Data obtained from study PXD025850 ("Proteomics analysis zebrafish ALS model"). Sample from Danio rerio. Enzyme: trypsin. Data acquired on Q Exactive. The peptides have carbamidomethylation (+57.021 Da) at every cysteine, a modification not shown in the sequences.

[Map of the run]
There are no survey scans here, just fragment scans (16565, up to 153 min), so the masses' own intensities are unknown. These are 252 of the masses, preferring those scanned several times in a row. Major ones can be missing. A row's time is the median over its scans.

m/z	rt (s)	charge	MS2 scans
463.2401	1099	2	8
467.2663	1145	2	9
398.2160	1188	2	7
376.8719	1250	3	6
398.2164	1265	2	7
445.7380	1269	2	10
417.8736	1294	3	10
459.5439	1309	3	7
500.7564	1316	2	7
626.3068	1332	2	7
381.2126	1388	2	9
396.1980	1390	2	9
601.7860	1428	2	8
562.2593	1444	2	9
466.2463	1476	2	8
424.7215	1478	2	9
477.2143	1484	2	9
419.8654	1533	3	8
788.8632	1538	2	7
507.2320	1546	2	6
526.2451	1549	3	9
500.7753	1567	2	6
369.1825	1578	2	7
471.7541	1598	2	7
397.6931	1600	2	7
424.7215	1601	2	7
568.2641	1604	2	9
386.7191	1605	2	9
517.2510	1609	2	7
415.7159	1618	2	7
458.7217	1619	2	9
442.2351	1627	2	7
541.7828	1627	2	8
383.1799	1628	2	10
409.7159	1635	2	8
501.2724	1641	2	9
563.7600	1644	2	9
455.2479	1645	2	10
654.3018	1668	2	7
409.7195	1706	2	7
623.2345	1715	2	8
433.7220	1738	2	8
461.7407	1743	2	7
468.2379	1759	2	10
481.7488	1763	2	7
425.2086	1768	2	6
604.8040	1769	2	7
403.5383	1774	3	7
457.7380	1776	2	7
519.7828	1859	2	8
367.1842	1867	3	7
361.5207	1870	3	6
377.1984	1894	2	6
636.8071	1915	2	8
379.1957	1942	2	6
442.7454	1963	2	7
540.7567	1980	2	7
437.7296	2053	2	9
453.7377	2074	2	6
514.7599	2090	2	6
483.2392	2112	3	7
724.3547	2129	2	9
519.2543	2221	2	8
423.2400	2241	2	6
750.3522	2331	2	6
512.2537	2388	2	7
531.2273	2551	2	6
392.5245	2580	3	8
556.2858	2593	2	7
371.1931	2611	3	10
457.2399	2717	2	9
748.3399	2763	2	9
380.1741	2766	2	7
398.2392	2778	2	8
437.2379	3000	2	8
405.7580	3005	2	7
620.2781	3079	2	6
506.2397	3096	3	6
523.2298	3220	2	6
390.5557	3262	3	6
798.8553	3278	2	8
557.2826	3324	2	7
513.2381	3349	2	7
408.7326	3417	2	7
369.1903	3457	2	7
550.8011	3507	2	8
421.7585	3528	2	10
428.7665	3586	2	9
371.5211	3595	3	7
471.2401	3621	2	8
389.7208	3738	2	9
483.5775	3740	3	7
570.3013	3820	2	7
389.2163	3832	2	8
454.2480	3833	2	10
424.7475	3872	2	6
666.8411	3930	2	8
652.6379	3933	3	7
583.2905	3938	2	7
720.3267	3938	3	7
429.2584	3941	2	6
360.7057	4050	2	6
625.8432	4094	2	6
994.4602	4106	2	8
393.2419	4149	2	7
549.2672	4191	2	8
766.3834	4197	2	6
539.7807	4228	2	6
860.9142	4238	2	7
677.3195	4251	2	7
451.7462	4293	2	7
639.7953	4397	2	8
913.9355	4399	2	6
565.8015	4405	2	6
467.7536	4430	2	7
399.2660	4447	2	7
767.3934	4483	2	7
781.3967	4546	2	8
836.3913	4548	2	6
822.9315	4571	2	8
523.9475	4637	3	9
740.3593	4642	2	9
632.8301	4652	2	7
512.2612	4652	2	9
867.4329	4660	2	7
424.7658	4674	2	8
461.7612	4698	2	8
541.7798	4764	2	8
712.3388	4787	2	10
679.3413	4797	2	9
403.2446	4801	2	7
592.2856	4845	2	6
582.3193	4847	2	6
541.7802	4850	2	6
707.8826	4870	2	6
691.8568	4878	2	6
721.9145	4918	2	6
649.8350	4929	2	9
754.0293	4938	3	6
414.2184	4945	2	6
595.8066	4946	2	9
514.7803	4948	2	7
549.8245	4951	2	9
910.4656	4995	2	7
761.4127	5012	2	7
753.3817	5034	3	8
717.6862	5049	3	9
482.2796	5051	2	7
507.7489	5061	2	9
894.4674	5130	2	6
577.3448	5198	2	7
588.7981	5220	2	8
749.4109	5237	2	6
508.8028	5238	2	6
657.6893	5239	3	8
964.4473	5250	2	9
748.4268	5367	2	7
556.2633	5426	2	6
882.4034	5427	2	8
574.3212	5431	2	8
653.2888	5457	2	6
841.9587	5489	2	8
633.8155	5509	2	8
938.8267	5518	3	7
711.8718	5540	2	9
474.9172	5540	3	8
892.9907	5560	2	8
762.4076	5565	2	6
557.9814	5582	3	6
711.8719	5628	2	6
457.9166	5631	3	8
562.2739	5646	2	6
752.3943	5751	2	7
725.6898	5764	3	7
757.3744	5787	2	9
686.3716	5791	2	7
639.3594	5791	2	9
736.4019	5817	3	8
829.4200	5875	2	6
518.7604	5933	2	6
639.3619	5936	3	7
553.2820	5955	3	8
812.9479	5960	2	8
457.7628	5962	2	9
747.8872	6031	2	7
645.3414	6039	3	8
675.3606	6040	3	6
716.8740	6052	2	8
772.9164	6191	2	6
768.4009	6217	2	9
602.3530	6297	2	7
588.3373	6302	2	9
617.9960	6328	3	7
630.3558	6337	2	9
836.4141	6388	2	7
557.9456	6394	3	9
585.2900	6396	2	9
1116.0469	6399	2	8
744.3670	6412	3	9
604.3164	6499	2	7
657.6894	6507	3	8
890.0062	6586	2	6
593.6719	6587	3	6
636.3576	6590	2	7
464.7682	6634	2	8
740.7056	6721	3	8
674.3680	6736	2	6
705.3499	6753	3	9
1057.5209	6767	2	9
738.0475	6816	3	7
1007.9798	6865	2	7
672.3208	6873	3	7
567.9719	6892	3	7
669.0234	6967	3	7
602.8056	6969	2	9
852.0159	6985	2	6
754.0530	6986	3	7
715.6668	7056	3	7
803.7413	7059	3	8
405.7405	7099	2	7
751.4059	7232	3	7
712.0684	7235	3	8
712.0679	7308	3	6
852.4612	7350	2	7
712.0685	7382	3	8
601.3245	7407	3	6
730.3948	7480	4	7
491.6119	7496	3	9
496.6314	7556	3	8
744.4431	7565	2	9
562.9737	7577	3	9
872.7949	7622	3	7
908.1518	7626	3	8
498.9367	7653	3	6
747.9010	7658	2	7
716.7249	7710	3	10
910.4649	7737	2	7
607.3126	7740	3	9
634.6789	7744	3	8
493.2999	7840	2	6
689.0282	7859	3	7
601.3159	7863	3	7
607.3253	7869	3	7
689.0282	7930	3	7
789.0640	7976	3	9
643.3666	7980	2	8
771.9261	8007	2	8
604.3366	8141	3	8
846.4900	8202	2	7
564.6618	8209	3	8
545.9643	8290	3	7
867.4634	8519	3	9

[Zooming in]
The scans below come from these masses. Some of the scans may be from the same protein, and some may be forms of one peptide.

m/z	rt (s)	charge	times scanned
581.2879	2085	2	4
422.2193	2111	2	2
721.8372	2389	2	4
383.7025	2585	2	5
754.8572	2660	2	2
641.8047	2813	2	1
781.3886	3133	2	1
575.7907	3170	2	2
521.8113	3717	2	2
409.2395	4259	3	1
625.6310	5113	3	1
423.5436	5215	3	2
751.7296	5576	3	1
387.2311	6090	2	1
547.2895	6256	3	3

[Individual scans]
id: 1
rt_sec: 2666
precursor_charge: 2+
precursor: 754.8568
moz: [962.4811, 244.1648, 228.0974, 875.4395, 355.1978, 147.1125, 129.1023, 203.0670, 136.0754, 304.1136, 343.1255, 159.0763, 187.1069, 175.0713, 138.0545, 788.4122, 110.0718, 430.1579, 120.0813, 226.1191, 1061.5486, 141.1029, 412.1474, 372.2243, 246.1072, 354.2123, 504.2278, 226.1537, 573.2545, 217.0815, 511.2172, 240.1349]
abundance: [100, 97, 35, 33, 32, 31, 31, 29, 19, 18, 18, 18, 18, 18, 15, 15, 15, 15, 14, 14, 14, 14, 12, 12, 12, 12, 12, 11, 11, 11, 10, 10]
Peak identities: y9+ at 962.4811, y2+ at 244.1648, int TGS-H2O at 228.0974, y8+ at 875.4395, y3-NH3+ at 355.1978, y1+ at 147.1125, y1-H2O+ at 129.1023, b2+ at 203.0670, b3+ at 304.1136, b4-H2O+ at 343.1255, int TG at 159.0763, int SV at 187.1069, a2+ at 175.0713, y7+ at 788.4122, b5-H2O+ at 430.1579, int QP at 226.1191, y10+ at 1061.5486, y3+ at 372.2243, int TGS at 246.1072, y3-H2O+ at 354.2123, y2-H2O+ at 226.1537, int DT at 217.0815
Peptide: SDTGSVSSSSEIQPK (99%)

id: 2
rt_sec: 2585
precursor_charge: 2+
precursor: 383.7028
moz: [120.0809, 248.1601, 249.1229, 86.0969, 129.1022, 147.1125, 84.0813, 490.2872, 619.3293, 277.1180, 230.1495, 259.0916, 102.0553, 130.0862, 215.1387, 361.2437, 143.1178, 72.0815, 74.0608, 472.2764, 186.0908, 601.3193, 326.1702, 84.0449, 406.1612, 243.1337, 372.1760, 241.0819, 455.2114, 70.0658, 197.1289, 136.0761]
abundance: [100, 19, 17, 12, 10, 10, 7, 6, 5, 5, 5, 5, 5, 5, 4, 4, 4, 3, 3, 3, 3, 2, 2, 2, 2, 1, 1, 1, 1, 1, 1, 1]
Peak identities: y2+ at 248.1601, y1-H2O+ at 129.1022, y1+ at 147.1125, K-NH3 immonium at 84.0813, b2+ at 230.1495, y1-NH3+ at 130.0862, T immonium at 74.0608
Peptide: KTSDSTK (45%)

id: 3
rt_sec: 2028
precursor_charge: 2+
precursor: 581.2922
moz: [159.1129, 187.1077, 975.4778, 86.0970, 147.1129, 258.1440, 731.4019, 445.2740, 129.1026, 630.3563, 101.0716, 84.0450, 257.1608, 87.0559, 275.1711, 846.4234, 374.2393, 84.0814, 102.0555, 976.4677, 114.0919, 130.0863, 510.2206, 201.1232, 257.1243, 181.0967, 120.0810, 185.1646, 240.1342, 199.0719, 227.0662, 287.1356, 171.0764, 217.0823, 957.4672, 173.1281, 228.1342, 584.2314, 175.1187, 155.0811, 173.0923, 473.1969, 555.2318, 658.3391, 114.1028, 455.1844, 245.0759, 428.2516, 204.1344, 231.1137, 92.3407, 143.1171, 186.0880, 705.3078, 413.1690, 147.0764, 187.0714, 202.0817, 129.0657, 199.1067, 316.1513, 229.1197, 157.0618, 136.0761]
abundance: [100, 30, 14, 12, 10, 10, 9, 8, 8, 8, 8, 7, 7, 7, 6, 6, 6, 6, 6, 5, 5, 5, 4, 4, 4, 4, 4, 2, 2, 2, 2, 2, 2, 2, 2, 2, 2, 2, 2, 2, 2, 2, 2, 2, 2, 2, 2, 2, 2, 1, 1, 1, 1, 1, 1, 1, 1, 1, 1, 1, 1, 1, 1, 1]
Peak identities: a2+ at 159.1129, b2+ at 187.1077, y9+ at 975.4778, y1+ at 147.1129, y2-NH3+ at 258.1440, y7+ at 731.4019, y4+ at 445.2740, y1-H2O+ at 129.1026, y6+ at 630.3563, Q immonium at 101.0716, E-H2O immonium at 84.0450, y2-H2O+ at 257.1608, y2+ at 275.1711, y8+ at 846.4234, y3+ at 374.2393, K-NH3 immonium at 84.0814, E immonium at 102.0555, y1-NH3+ at 130.0863, int VE-CO at 201.1232, int GQA at 257.1243, int DT-H2O at 199.0719, int ED-H2O at 227.0662, int TGQ at 287.1356, int DT at 217.0823, y9-H2O+ at 957.4672, int VQ at 228.1342, int ED at 245.0759, y4-NH3+ at 428.2516, int GQ at 186.0880, b4-H2O+ at 413.1690, b3+ at 316.1513, int VE at 229.1197
Peptide: SVEDTGQAVQK (99%)

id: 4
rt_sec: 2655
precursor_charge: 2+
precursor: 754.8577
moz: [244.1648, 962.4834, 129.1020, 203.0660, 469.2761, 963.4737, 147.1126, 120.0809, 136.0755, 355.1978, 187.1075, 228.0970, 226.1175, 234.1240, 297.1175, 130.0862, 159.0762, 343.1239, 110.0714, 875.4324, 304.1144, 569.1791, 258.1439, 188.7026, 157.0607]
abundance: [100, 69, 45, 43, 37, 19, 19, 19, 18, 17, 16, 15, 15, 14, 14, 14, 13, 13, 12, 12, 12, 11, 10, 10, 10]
The same precursor as scan 1 and at about the same time. The peaks in common include that scan's b2+, b3+, y1+, y2+, y8+ and y9+.
Peak identities: y2+ at 244.1648, y9+ at 962.4834, y1-H2O+ at 129.1020, b2+ at 203.0660, y1+ at 147.1126, y3-NH3+ at 355.1978, int SV at 187.1075, int QP at 226.1175, y1-NH3+ at 130.0862, int TG at 159.0762, b4-H2O+ at 343.1239, y8+ at 875.4324, b3+ at 304.1144
Peptide: SDTGSVSSSSEIQPK (90%)

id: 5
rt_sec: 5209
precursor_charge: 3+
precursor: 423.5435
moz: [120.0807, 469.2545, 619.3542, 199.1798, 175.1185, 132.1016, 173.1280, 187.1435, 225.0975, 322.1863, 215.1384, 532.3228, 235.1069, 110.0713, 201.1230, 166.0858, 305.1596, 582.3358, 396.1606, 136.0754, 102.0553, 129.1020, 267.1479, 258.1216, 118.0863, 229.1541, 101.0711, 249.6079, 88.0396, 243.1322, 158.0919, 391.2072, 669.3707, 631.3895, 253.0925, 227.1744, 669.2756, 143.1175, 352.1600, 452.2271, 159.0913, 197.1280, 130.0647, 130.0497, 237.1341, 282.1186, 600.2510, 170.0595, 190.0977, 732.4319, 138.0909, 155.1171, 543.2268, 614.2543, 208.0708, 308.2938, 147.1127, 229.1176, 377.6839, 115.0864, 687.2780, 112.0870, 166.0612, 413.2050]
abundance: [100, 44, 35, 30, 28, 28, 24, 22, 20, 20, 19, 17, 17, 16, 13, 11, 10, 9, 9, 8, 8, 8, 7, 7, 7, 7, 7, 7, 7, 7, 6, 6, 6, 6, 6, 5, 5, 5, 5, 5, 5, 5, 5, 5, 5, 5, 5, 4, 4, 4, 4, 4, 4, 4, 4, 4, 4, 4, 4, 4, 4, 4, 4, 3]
Peak identities: F immonium at 120.0807, y3+ at 469.2545, y1+ at 175.1185, int SI-CO at 173.1280, b2+ at 225.0975, y2+ at 322.1863, H immonium at 110.0713, int SI at 201.1230, y2-NH3+ at 305.1596, y4+ at 582.3358, b4+ at 396.1606, y1-NH3+ at 158.0919, y5+ at 669.3707, b7-H2O+ at 669.2756, y3-NH3+ at 452.2271, b3+ at 282.1186, b6+ at 600.2510, b5+ at 543.2268, b7+ at 687.2780, R-NH3 immonium at 112.0870
Peptide: SHGNFGSIFFR (99%)

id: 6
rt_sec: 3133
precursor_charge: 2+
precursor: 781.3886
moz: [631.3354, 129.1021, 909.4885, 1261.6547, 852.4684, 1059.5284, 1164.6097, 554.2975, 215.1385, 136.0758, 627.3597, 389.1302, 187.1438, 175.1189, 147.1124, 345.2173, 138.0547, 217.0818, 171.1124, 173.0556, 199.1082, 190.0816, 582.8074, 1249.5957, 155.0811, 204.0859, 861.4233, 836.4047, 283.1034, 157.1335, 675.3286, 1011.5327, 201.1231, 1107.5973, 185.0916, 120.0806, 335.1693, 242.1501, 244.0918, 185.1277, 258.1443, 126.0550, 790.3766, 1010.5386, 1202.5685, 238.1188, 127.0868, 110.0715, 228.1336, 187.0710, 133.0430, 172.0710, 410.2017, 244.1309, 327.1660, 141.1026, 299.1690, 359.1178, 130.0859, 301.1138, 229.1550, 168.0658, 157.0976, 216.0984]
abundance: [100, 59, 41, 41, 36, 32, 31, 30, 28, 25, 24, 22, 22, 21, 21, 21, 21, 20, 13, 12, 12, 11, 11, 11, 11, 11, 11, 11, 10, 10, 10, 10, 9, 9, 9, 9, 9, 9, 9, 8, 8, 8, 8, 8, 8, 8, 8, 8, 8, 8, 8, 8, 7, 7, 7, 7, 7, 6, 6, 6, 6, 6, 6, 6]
Peak identities: y13++ at 631.3354, y9+ at 909.4885, y13+ at 1261.6547, y8+ at 852.4684, y12+ at 1164.6097, y11++ at 554.2975, y6+ at 627.3597, y1+ at 175.1189, b2+ at 173.0556, y12++ at 582.8074, b3-H2O+ at 283.1034, y11+ at 1107.5973, y10+ at 1010.5386, int PGPTG at 410.2017, int QGL at 299.1690, b3+ at 301.1138
Peptide: DGQPGPTGPQGPQGLR (99%)

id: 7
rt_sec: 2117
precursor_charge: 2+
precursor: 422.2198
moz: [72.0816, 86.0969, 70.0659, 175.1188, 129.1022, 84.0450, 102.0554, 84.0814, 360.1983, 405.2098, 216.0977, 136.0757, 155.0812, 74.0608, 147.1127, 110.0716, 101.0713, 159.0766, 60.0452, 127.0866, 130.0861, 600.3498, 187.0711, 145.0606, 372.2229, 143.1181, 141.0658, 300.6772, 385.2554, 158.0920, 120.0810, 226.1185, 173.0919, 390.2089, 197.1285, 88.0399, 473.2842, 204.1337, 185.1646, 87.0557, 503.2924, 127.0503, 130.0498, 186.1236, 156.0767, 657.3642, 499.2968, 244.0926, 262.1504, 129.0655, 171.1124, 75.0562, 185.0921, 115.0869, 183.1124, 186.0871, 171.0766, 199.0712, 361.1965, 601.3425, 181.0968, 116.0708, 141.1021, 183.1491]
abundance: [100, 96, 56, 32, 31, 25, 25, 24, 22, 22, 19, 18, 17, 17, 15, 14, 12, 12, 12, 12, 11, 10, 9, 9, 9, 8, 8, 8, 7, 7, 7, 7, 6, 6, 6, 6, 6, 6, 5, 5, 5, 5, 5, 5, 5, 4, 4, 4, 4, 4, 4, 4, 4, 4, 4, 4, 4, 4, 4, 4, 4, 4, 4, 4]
Peak identities: L/I immonium at 86.0969, P immonium at 70.0659, y1+ at 175.1188, E-H2O immonium at 84.0450, E immonium at 102.0554, a3+ at 216.0977, Q immonium at 101.0713, a2+ at 159.0766, S immonium at 60.0452, y5+ at 600.3498, b2+ at 187.0711, y5++ at 300.6772, y1-NH3+ at 158.0920, y3+ at 390.2089, y4+ at 503.2924, y6+ at 657.3642, b3+ at 244.0926, y2+ at 262.1504
Peptide: GEGPLQSR (99%)

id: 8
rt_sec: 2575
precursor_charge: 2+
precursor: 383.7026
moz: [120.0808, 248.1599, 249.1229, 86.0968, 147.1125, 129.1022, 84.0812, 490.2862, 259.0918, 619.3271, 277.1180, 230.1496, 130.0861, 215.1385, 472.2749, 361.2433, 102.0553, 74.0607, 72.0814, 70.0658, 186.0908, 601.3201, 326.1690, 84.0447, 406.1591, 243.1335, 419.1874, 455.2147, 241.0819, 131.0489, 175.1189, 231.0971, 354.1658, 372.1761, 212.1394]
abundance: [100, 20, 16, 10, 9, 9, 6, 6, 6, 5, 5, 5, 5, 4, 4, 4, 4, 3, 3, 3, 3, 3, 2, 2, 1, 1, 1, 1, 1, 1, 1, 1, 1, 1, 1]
Peak identities: y2+ at 248.1599, y1+ at 147.1125, y1-H2O+ at 129.1022, K-NH3 immonium at 84.0812, b2+ at 230.1496, y1-NH3+ at 130.0861, T immonium at 74.0607, b2-H2O+ at 212.1394
Peptide: KTSDSTK (50%)

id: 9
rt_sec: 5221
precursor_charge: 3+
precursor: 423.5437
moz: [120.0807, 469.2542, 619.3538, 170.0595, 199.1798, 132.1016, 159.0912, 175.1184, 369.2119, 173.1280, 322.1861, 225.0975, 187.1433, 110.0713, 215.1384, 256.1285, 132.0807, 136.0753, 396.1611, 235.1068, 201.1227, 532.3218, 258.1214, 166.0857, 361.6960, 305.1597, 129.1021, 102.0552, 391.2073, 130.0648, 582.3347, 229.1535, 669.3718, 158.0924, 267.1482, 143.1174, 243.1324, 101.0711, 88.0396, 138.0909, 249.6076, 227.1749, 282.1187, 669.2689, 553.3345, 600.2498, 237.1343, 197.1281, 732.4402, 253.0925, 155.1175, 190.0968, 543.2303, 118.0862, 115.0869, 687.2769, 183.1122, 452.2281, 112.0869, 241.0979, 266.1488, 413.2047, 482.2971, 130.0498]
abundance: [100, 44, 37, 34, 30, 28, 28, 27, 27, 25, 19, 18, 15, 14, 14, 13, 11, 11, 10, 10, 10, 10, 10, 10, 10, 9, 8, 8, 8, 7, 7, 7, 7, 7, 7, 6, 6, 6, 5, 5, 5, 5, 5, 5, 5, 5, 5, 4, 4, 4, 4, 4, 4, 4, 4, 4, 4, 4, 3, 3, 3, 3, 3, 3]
The same precursor as scan 5 and at about the same time. Recurring here: that scan's b5+, b6+, b7+, y1+, y2+, y3+, y4+ and y5+.
Peak identities: F immonium at 120.0807, y3+ at 469.2542, y1+ at 175.1184, y2+ at 322.1861, b2+ at 225.0975, H immonium at 110.0713, b4+ at 396.1611, y2-NH3+ at 305.1597, y4+ at 582.3347, y5+ at 669.3718, y1-NH3+ at 158.0924, b3+ at 282.1187, b7-H2O+ at 669.2689, b6+ at 600.2498, b5+ at 543.2303, b7+ at 687.2769, y3-NH3+ at 452.2281, R-NH3 immonium at 112.0869
Peptide: SHGNFGSIFFR (99%)

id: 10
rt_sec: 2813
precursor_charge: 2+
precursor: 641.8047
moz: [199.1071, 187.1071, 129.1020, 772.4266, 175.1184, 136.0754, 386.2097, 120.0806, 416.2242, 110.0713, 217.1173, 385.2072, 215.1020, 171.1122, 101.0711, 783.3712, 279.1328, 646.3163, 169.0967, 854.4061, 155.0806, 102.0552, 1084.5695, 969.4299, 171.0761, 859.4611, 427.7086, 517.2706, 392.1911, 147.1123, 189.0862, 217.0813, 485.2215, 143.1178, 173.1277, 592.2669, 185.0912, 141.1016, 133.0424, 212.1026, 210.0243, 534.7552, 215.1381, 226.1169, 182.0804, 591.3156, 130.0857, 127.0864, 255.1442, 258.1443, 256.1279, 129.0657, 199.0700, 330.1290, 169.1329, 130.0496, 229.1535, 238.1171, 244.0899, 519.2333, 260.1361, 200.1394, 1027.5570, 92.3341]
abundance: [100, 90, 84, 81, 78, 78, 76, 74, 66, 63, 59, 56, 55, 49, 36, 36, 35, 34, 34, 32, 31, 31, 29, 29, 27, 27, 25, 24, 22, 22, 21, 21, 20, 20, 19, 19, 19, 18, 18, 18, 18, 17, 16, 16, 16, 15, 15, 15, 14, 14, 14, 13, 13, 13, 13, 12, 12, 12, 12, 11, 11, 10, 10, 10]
Peak identities: a2+ at 187.1071, y1+ at 175.1184, H immonium at 110.0713, b2+ at 215.1020, y6+ at 783.3712, y5+ at 646.3163, y7+ at 854.4061, E immonium at 102.0552, y8+ at 969.4299, y7++ at 427.7086, y4+ at 517.2706, y6++ at 392.1911, y8++ at 485.2215, y10++ at 592.2669, y9++ at 534.7552, int DVD at 330.1290
Peptide: VDVDAHENLDR (99%)

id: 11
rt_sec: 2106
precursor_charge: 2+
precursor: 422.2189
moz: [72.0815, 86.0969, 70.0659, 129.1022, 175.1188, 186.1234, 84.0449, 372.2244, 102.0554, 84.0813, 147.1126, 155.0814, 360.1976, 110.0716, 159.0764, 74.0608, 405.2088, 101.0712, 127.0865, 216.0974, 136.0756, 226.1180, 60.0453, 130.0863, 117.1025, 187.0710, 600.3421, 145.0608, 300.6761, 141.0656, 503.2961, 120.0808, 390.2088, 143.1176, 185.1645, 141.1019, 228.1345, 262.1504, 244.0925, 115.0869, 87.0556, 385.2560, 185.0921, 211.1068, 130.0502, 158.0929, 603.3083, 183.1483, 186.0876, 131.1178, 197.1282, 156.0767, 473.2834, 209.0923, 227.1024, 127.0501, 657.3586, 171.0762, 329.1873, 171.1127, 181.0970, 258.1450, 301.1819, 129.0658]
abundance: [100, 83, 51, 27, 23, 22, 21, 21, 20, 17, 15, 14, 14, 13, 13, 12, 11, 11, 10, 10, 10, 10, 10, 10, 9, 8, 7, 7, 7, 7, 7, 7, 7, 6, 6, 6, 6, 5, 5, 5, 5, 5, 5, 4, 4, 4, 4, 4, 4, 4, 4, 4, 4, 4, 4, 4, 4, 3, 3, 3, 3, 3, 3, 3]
The same precursor as scan 7 and at about the same time. Shared peaks include scan 7's b2+, b3+, y1+, y2+, y3+, y4+, y5+ and y5++.
Peak identities: L/I immonium at 86.0969, P immonium at 70.0659, y1+ at 175.1188, E-H2O immonium at 84.0449, E immonium at 102.0554, a2+ at 159.0764, Q immonium at 101.0712, a3+ at 216.0974, S immonium at 60.0453, b2+ at 187.0710, y5+ at 600.3421, y5++ at 300.6761, y4+ at 503.2961, y3+ at 390.2088, y2+ at 262.1504, b3+ at 244.0925, y1-NH3+ at 158.0929, y6++ at 329.1873
Peptide: GEGPLQSR (99%)

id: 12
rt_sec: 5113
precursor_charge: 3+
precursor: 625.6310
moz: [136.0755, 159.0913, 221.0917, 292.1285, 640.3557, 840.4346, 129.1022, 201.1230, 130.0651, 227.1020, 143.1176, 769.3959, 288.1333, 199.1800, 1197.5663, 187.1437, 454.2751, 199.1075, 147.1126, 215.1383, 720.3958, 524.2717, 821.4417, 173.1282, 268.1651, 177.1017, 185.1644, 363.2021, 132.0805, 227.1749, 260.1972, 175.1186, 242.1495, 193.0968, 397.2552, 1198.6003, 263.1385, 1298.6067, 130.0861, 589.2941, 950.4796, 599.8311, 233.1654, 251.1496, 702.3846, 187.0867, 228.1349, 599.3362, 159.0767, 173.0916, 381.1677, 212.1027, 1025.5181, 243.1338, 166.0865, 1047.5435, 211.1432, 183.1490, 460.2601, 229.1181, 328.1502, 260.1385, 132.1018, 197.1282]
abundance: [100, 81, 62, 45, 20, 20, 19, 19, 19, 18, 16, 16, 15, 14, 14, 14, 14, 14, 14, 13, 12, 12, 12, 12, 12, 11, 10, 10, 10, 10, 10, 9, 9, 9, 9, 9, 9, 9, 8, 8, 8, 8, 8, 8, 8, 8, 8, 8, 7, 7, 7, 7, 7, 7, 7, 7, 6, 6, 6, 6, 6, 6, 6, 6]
Peak identities: Y immonium at 136.0755, W immonium at 159.0913, b2+ at 221.0917, b3+ at 292.1285, y5+ at 640.3557, y7+ at 840.4346, y1-H2O+ at 129.1022, y6+ at 769.3959, int WT at 288.1333, y11+ at 1197.5663, y4+ at 454.2751, y1+ at 147.1126, y2+ at 260.1972, a2+ at 193.0968, y3+ at 397.2552, y12+ at 1298.6067, y1-NH3+ at 130.0861, int HL at 251.1496, int GAV at 228.1349, int TG at 159.0767, int WGH at 381.1677, y9+ at 1025.5181, int WT-CO at 260.1385
Peptide: YGAVWTGDNAAEWGHLK (99%)

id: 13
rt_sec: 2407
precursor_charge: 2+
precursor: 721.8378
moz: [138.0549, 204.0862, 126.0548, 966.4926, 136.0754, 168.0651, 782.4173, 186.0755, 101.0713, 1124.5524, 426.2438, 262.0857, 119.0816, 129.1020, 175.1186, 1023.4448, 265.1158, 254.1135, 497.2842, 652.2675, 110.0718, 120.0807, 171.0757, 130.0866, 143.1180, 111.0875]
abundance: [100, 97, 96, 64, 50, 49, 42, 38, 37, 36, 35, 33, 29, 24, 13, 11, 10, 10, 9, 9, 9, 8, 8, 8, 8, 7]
Peak identities: y10+ at 966.4926, y8+ at 782.4173, y4+ at 426.2438, b2+ at 262.0857, y1+ at 175.1186, y5+ at 497.2842
Peptide: TCTNPSPSTAPPGR (90%)

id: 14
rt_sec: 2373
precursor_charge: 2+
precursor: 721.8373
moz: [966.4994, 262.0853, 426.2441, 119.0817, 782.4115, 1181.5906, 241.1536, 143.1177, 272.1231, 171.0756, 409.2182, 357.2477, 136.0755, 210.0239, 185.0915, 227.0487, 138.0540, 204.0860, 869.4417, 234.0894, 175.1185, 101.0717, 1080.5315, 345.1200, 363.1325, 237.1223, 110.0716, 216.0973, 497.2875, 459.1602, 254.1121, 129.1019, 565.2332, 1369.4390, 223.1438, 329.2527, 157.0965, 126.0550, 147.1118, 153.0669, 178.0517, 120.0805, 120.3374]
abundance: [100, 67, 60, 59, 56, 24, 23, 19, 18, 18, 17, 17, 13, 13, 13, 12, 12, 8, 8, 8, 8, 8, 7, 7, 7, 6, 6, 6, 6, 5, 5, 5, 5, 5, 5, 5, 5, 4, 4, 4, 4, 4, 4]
Same precursor as scan 13. Shared peaks include that scan's b2+, y1+, y4+, y5+, y8+ and y10+.
Peak identities: y10+ at 966.4994, b2+ at 262.0853, y4+ at 426.2441, y8+ at 782.4115, y12+ at 1181.5906, int SPS at 272.1231, y4-NH3+ at 409.2182, int PS at 185.0915, y9+ at 869.4417, a2+ at 234.0894, y1+ at 175.1185, y11+ at 1080.5315, b3-H2O+ at 345.1200, b3+ at 363.1325, int TN at 216.0973, y5+ at 497.2875, b4-H2O+ at 459.1602, int SPS-H2O at 254.1121, int PS-CO at 157.0965
Peptide: TCTNPSPSTAPPGR (99%)

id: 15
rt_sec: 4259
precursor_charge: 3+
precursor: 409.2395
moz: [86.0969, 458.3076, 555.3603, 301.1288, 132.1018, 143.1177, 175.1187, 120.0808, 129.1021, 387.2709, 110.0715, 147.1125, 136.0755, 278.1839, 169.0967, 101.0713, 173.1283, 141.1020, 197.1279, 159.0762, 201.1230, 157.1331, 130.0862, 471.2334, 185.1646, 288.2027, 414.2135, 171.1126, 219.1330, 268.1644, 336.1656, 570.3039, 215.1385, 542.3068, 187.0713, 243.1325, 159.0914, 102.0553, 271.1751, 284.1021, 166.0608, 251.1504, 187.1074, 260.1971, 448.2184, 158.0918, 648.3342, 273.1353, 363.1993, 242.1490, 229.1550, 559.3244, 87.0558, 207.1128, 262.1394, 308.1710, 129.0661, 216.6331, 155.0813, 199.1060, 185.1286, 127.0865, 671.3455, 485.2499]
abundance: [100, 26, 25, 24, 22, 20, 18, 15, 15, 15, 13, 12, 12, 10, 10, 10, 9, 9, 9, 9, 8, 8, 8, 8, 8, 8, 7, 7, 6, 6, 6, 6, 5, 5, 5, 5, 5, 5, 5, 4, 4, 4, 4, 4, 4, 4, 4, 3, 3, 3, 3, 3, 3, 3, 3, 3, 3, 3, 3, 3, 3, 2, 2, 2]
Peak identities: L/I immonium at 86.0969, y4+ at 458.3076, y5+ at 555.3603, y1+ at 175.1187, y5++ at 278.1839, y2+ at 288.2027, int PLG at 268.1644, b4+ at 570.3039, y2-NH3+ at 271.1751, y1-NH3+ at 158.0918, N immonium at 87.0558
Peptide: [Acetyl]-RRTNTPLGLR (40%)

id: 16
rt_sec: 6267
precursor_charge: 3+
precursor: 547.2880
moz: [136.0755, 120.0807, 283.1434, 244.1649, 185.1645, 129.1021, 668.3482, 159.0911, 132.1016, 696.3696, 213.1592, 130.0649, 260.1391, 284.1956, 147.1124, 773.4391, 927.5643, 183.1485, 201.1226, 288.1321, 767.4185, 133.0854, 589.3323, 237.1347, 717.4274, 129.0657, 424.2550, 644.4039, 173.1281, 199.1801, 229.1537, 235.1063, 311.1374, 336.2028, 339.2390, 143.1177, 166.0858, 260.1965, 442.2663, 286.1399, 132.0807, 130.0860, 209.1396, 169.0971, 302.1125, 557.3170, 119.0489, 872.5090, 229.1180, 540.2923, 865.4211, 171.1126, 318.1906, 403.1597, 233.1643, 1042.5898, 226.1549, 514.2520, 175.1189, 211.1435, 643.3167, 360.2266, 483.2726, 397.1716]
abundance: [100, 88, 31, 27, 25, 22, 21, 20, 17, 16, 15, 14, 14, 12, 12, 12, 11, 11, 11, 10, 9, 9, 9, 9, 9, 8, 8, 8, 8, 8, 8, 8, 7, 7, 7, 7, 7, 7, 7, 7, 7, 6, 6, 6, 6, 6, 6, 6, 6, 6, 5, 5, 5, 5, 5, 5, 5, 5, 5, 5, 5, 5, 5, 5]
Peak identities: Y immonium at 136.0755, F immonium at 120.0807, a2+ at 283.1434, y2+ at 244.1649, y1-H2O+ at 129.1021, W immonium at 159.0911, int TW-CO at 260.1391, y1+ at 147.1124, y8+ at 927.5643, int PI-CO at 183.1485, int TW at 288.1321, y5+ at 589.3323, y6+ at 717.4274, y4-H2O+ at 424.2550, b2+ at 311.1374, int PIK at 339.2390, y4+ at 442.2663, y1-NH3+ at 130.0860, int WD at 302.1125, int TWD at 403.1597, y9+ at 1042.5898, y2-H2O+ at 226.1549, int PI at 211.1435
Peptide: YFTWDPIKFPTPK (99%)

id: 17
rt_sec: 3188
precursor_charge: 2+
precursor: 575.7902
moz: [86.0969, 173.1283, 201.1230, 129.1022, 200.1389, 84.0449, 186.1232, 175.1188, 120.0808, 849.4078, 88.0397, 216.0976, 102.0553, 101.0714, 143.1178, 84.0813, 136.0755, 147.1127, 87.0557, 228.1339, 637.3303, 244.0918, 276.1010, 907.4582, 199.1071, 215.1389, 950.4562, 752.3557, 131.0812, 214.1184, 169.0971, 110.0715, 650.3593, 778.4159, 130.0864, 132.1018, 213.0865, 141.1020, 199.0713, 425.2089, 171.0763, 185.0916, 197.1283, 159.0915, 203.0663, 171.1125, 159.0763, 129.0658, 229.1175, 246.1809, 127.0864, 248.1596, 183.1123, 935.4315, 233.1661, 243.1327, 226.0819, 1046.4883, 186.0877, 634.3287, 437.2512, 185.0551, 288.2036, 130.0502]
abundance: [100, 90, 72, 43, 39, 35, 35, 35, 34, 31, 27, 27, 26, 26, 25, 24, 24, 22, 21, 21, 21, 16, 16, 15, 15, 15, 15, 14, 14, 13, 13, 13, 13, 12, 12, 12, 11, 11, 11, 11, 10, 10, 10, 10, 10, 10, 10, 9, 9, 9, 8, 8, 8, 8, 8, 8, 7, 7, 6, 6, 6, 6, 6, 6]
Peak identities: a2+ at 173.1283, b2+ at 201.1230, E-H2O immonium at 84.0449, y1+ at 175.1188, y7+ at 849.4078, D immonium at 88.0397, E immonium at 102.0553, Y immonium at 136.0755, y5+ at 637.3303, y8+ at 950.4562, y6+ at 752.3557, y7++ at 425.2089, b2-H2O+ at 183.1123, y3+ at 437.2512
Peptide: TVTPDAEVYR (99%)

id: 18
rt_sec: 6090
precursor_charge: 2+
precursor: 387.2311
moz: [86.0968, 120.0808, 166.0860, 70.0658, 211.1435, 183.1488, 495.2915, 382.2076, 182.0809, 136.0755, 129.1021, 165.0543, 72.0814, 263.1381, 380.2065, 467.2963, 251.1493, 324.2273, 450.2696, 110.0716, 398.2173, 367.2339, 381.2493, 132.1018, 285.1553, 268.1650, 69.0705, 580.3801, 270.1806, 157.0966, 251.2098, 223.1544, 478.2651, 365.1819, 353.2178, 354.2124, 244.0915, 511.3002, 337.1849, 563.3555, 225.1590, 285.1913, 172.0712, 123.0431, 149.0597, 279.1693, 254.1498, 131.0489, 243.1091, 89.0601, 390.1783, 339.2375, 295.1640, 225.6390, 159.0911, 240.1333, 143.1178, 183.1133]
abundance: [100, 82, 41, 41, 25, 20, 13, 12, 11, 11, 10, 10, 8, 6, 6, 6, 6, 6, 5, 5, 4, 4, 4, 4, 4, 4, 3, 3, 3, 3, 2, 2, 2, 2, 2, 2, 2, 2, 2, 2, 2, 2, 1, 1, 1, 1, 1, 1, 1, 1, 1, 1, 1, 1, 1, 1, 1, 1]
Peak identities: L/I immonium at 86.0968, F immonium at 120.0808, y1+ at 166.0860, P immonium at 70.0658, b2+ at 211.1435, a2+ at 183.1488, b5+ at 495.2915, int PIGN at 382.2076, a5+ at 467.2963, b3+ at 324.2273, b4+ at 381.2493, int IGN at 285.1553, int PIG at 268.1650, b5-NH3+ at 478.2651, int GN at 172.0712, y2+ at 279.1693
Peptide: IPIGNLF (90%)

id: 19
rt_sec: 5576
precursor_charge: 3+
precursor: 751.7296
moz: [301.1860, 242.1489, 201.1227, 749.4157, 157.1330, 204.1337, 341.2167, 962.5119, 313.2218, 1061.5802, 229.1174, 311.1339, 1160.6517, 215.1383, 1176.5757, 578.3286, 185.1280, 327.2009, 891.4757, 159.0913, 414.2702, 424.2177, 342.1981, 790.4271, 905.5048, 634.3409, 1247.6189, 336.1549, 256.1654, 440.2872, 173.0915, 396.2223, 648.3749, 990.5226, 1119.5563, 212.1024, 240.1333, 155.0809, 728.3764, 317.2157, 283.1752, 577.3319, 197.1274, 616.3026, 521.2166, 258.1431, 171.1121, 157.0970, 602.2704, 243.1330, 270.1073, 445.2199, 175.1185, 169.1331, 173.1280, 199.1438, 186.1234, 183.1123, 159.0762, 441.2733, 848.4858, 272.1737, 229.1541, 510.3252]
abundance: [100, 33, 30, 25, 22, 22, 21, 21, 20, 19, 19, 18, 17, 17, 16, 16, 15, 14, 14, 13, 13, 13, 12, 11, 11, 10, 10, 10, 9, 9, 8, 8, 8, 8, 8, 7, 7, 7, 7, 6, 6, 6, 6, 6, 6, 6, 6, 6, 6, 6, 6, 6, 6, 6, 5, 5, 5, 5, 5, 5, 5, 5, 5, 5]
Peak identities: y3+ at 301.1860, a2+ at 201.1227, y7+ at 749.4157, y2+ at 204.1337, b2+ at 229.1174, b11+ at 1176.5757, b5+ at 578.3286, y4+ at 414.2702, b3+ at 342.1981, y9+ at 905.5048, b12+ at 1247.6189, int TAY at 336.1549, y6+ at 648.3749, b9+ at 990.5226, b10+ at 1119.5563, int TGV-H2O at 240.1333, y3-H2O+ at 283.1752, y5+ at 577.3319, int TGV at 258.1431, y2-H2O+ at 186.1234, b4+ at 441.2733, y8+ at 848.4858
Peptide: DLLVHPVTDEGATGVTAYLPGK (99%)

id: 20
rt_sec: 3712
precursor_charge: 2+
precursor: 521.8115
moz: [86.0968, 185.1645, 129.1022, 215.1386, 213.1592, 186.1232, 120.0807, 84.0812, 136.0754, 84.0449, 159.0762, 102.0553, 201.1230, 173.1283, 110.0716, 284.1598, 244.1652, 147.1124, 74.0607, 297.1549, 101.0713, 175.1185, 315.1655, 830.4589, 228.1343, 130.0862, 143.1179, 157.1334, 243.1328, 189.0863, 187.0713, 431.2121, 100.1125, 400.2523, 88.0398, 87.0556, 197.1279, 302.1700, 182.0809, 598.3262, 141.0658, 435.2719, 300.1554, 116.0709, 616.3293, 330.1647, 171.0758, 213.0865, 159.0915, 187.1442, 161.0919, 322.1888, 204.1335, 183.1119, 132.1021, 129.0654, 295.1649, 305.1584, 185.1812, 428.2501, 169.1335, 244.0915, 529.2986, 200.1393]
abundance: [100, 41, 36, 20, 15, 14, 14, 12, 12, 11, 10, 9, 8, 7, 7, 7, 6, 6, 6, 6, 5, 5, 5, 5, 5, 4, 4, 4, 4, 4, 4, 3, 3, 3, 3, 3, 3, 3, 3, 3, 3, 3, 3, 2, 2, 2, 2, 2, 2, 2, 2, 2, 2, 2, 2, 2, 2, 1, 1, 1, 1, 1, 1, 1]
Peak identities: L/I immonium at 86.0968, a2+ at 185.1645, y2+ at 215.1386, b2+ at 213.1592, K-NH3 immonium at 84.0812, E-H2O immonium at 84.0449, E immonium at 102.0553, int TSL-H2O at 284.1598, T immonium at 74.0607, int EGK-H2O at 297.1549, int EGK at 315.1655, y8+ at 830.4589, int TSLE at 431.2121, y4+ at 400.2523, y2-H2O+ at 197.1279, int TSL at 302.1700, int LEG at 300.1554, int SLE at 330.1647, int LEGK at 428.2501, y5+ at 529.2986
Peptide: IVTSLEGKPV (90%)

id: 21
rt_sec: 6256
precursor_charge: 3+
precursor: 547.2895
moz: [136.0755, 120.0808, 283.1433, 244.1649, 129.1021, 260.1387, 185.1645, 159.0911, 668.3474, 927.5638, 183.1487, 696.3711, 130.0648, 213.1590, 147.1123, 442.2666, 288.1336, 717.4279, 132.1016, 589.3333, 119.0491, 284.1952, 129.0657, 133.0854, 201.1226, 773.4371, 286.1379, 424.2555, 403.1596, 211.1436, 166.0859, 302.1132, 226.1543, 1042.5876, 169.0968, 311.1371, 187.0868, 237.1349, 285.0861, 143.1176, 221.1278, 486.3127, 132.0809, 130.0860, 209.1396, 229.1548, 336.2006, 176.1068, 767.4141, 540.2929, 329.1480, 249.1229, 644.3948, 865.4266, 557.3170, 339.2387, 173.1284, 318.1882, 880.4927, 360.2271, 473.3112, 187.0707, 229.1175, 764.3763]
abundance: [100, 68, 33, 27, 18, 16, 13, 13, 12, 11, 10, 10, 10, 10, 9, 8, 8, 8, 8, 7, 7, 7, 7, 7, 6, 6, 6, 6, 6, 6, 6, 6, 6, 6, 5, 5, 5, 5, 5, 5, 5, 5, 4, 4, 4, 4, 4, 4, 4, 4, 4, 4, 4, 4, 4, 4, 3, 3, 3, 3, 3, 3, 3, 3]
Same precursor as scan 16 and at about the same time. Shared peaks include that scan's b2+, y1+, y2+, y4+, y5+, y6+, y8+ and y9+.
Peak identities: Y immonium at 136.0755, F immonium at 120.0808, a2+ at 283.1433, y2+ at 244.1649, y1-H2O+ at 129.1021, int TW-CO at 260.1387, W immonium at 159.0911, y8+ at 927.5638, int PI-CO at 183.1487, y1+ at 147.1123, y4+ at 442.2666, int TW at 288.1336, y6+ at 717.4279, y5+ at 589.3333, y4-H2O+ at 424.2555, int TWD at 403.1596, int PI at 211.1436, int WD at 302.1132, y2-H2O+ at 226.1543, y9+ at 1042.5876, b2+ at 311.1371, int FT-CO at 221.1278, y1-NH3+ at 130.0860, int FT at 249.1229, int PIK at 339.2387
Peptide: YFTWDPIKFPTPK (99%)
Another precursor seems to contribute: FLVLPPLPGSSVITHSDHLR/4 at m/z 547.06, with b3+ at 360.2271, b4+ at 473.3112, y6+ at 764.3763, y7+ at 865.4266

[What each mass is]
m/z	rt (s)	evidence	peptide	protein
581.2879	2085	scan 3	SVEDTGQAVQK	colec12
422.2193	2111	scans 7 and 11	GEGPLQSR	itga7
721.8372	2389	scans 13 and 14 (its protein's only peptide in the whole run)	TCTNPSPSTAPPGR	cfp (rests on one peptide)
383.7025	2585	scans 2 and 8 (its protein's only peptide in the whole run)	KTSDSTK (only a guess)	suds3, if the peptide is right (rests on one peptide)
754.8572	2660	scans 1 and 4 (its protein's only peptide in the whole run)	SDTGSVSSSSEIQPK	sh3kbp1 (rests on one peptide)
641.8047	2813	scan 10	VDVDAHENLDR	itga7
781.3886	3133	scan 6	DGQPGPTGPQGPQGLR	colec12
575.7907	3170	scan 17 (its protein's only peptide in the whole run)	TVTPDAEVYR	tbc1d24 (rests on one peptide)
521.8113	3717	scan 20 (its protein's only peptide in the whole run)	IVTSLEGKPV	cfl1l (rests on one peptide)
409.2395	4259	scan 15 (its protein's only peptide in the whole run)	[Acetyl]-RRTNTPLGLR (only a guess)	cx24, if the peptide is right (rests on one peptide)
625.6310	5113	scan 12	YGAVWTGDNAAEWGHLK	ganaba
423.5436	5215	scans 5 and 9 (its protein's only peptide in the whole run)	SHGNFGSIFFR	sult6b1 (rests on one peptide)
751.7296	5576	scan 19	DLLVHPVTDEGATGVTAYLPGK	ganaba
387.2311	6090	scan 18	IPIGNLF	epyc
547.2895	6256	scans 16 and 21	YFTWDPIKFPTPK	ganaba

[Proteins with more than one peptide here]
- Scans 3 and 6: 2 peptides of Collectin-12 (colec12, A5PMY6). These scans cover residues 222-232 and 530-545 of its 720 residues.
- Scans 7, 10 and 11: 2 peptides of Integrin alpha-7 isoform X1 (itga7, A0AC58GRA4). These scans cover residues 66-73 and 91-101 of its 1089 residues.
- Scans 12, 16, 19 and 21: 3 peptides of Uncharacterized protein isoform X1 (ganaba, A0AC58JGY4). These scans cover residues 436-448, 608-624 and 748-769 of its 986 residues.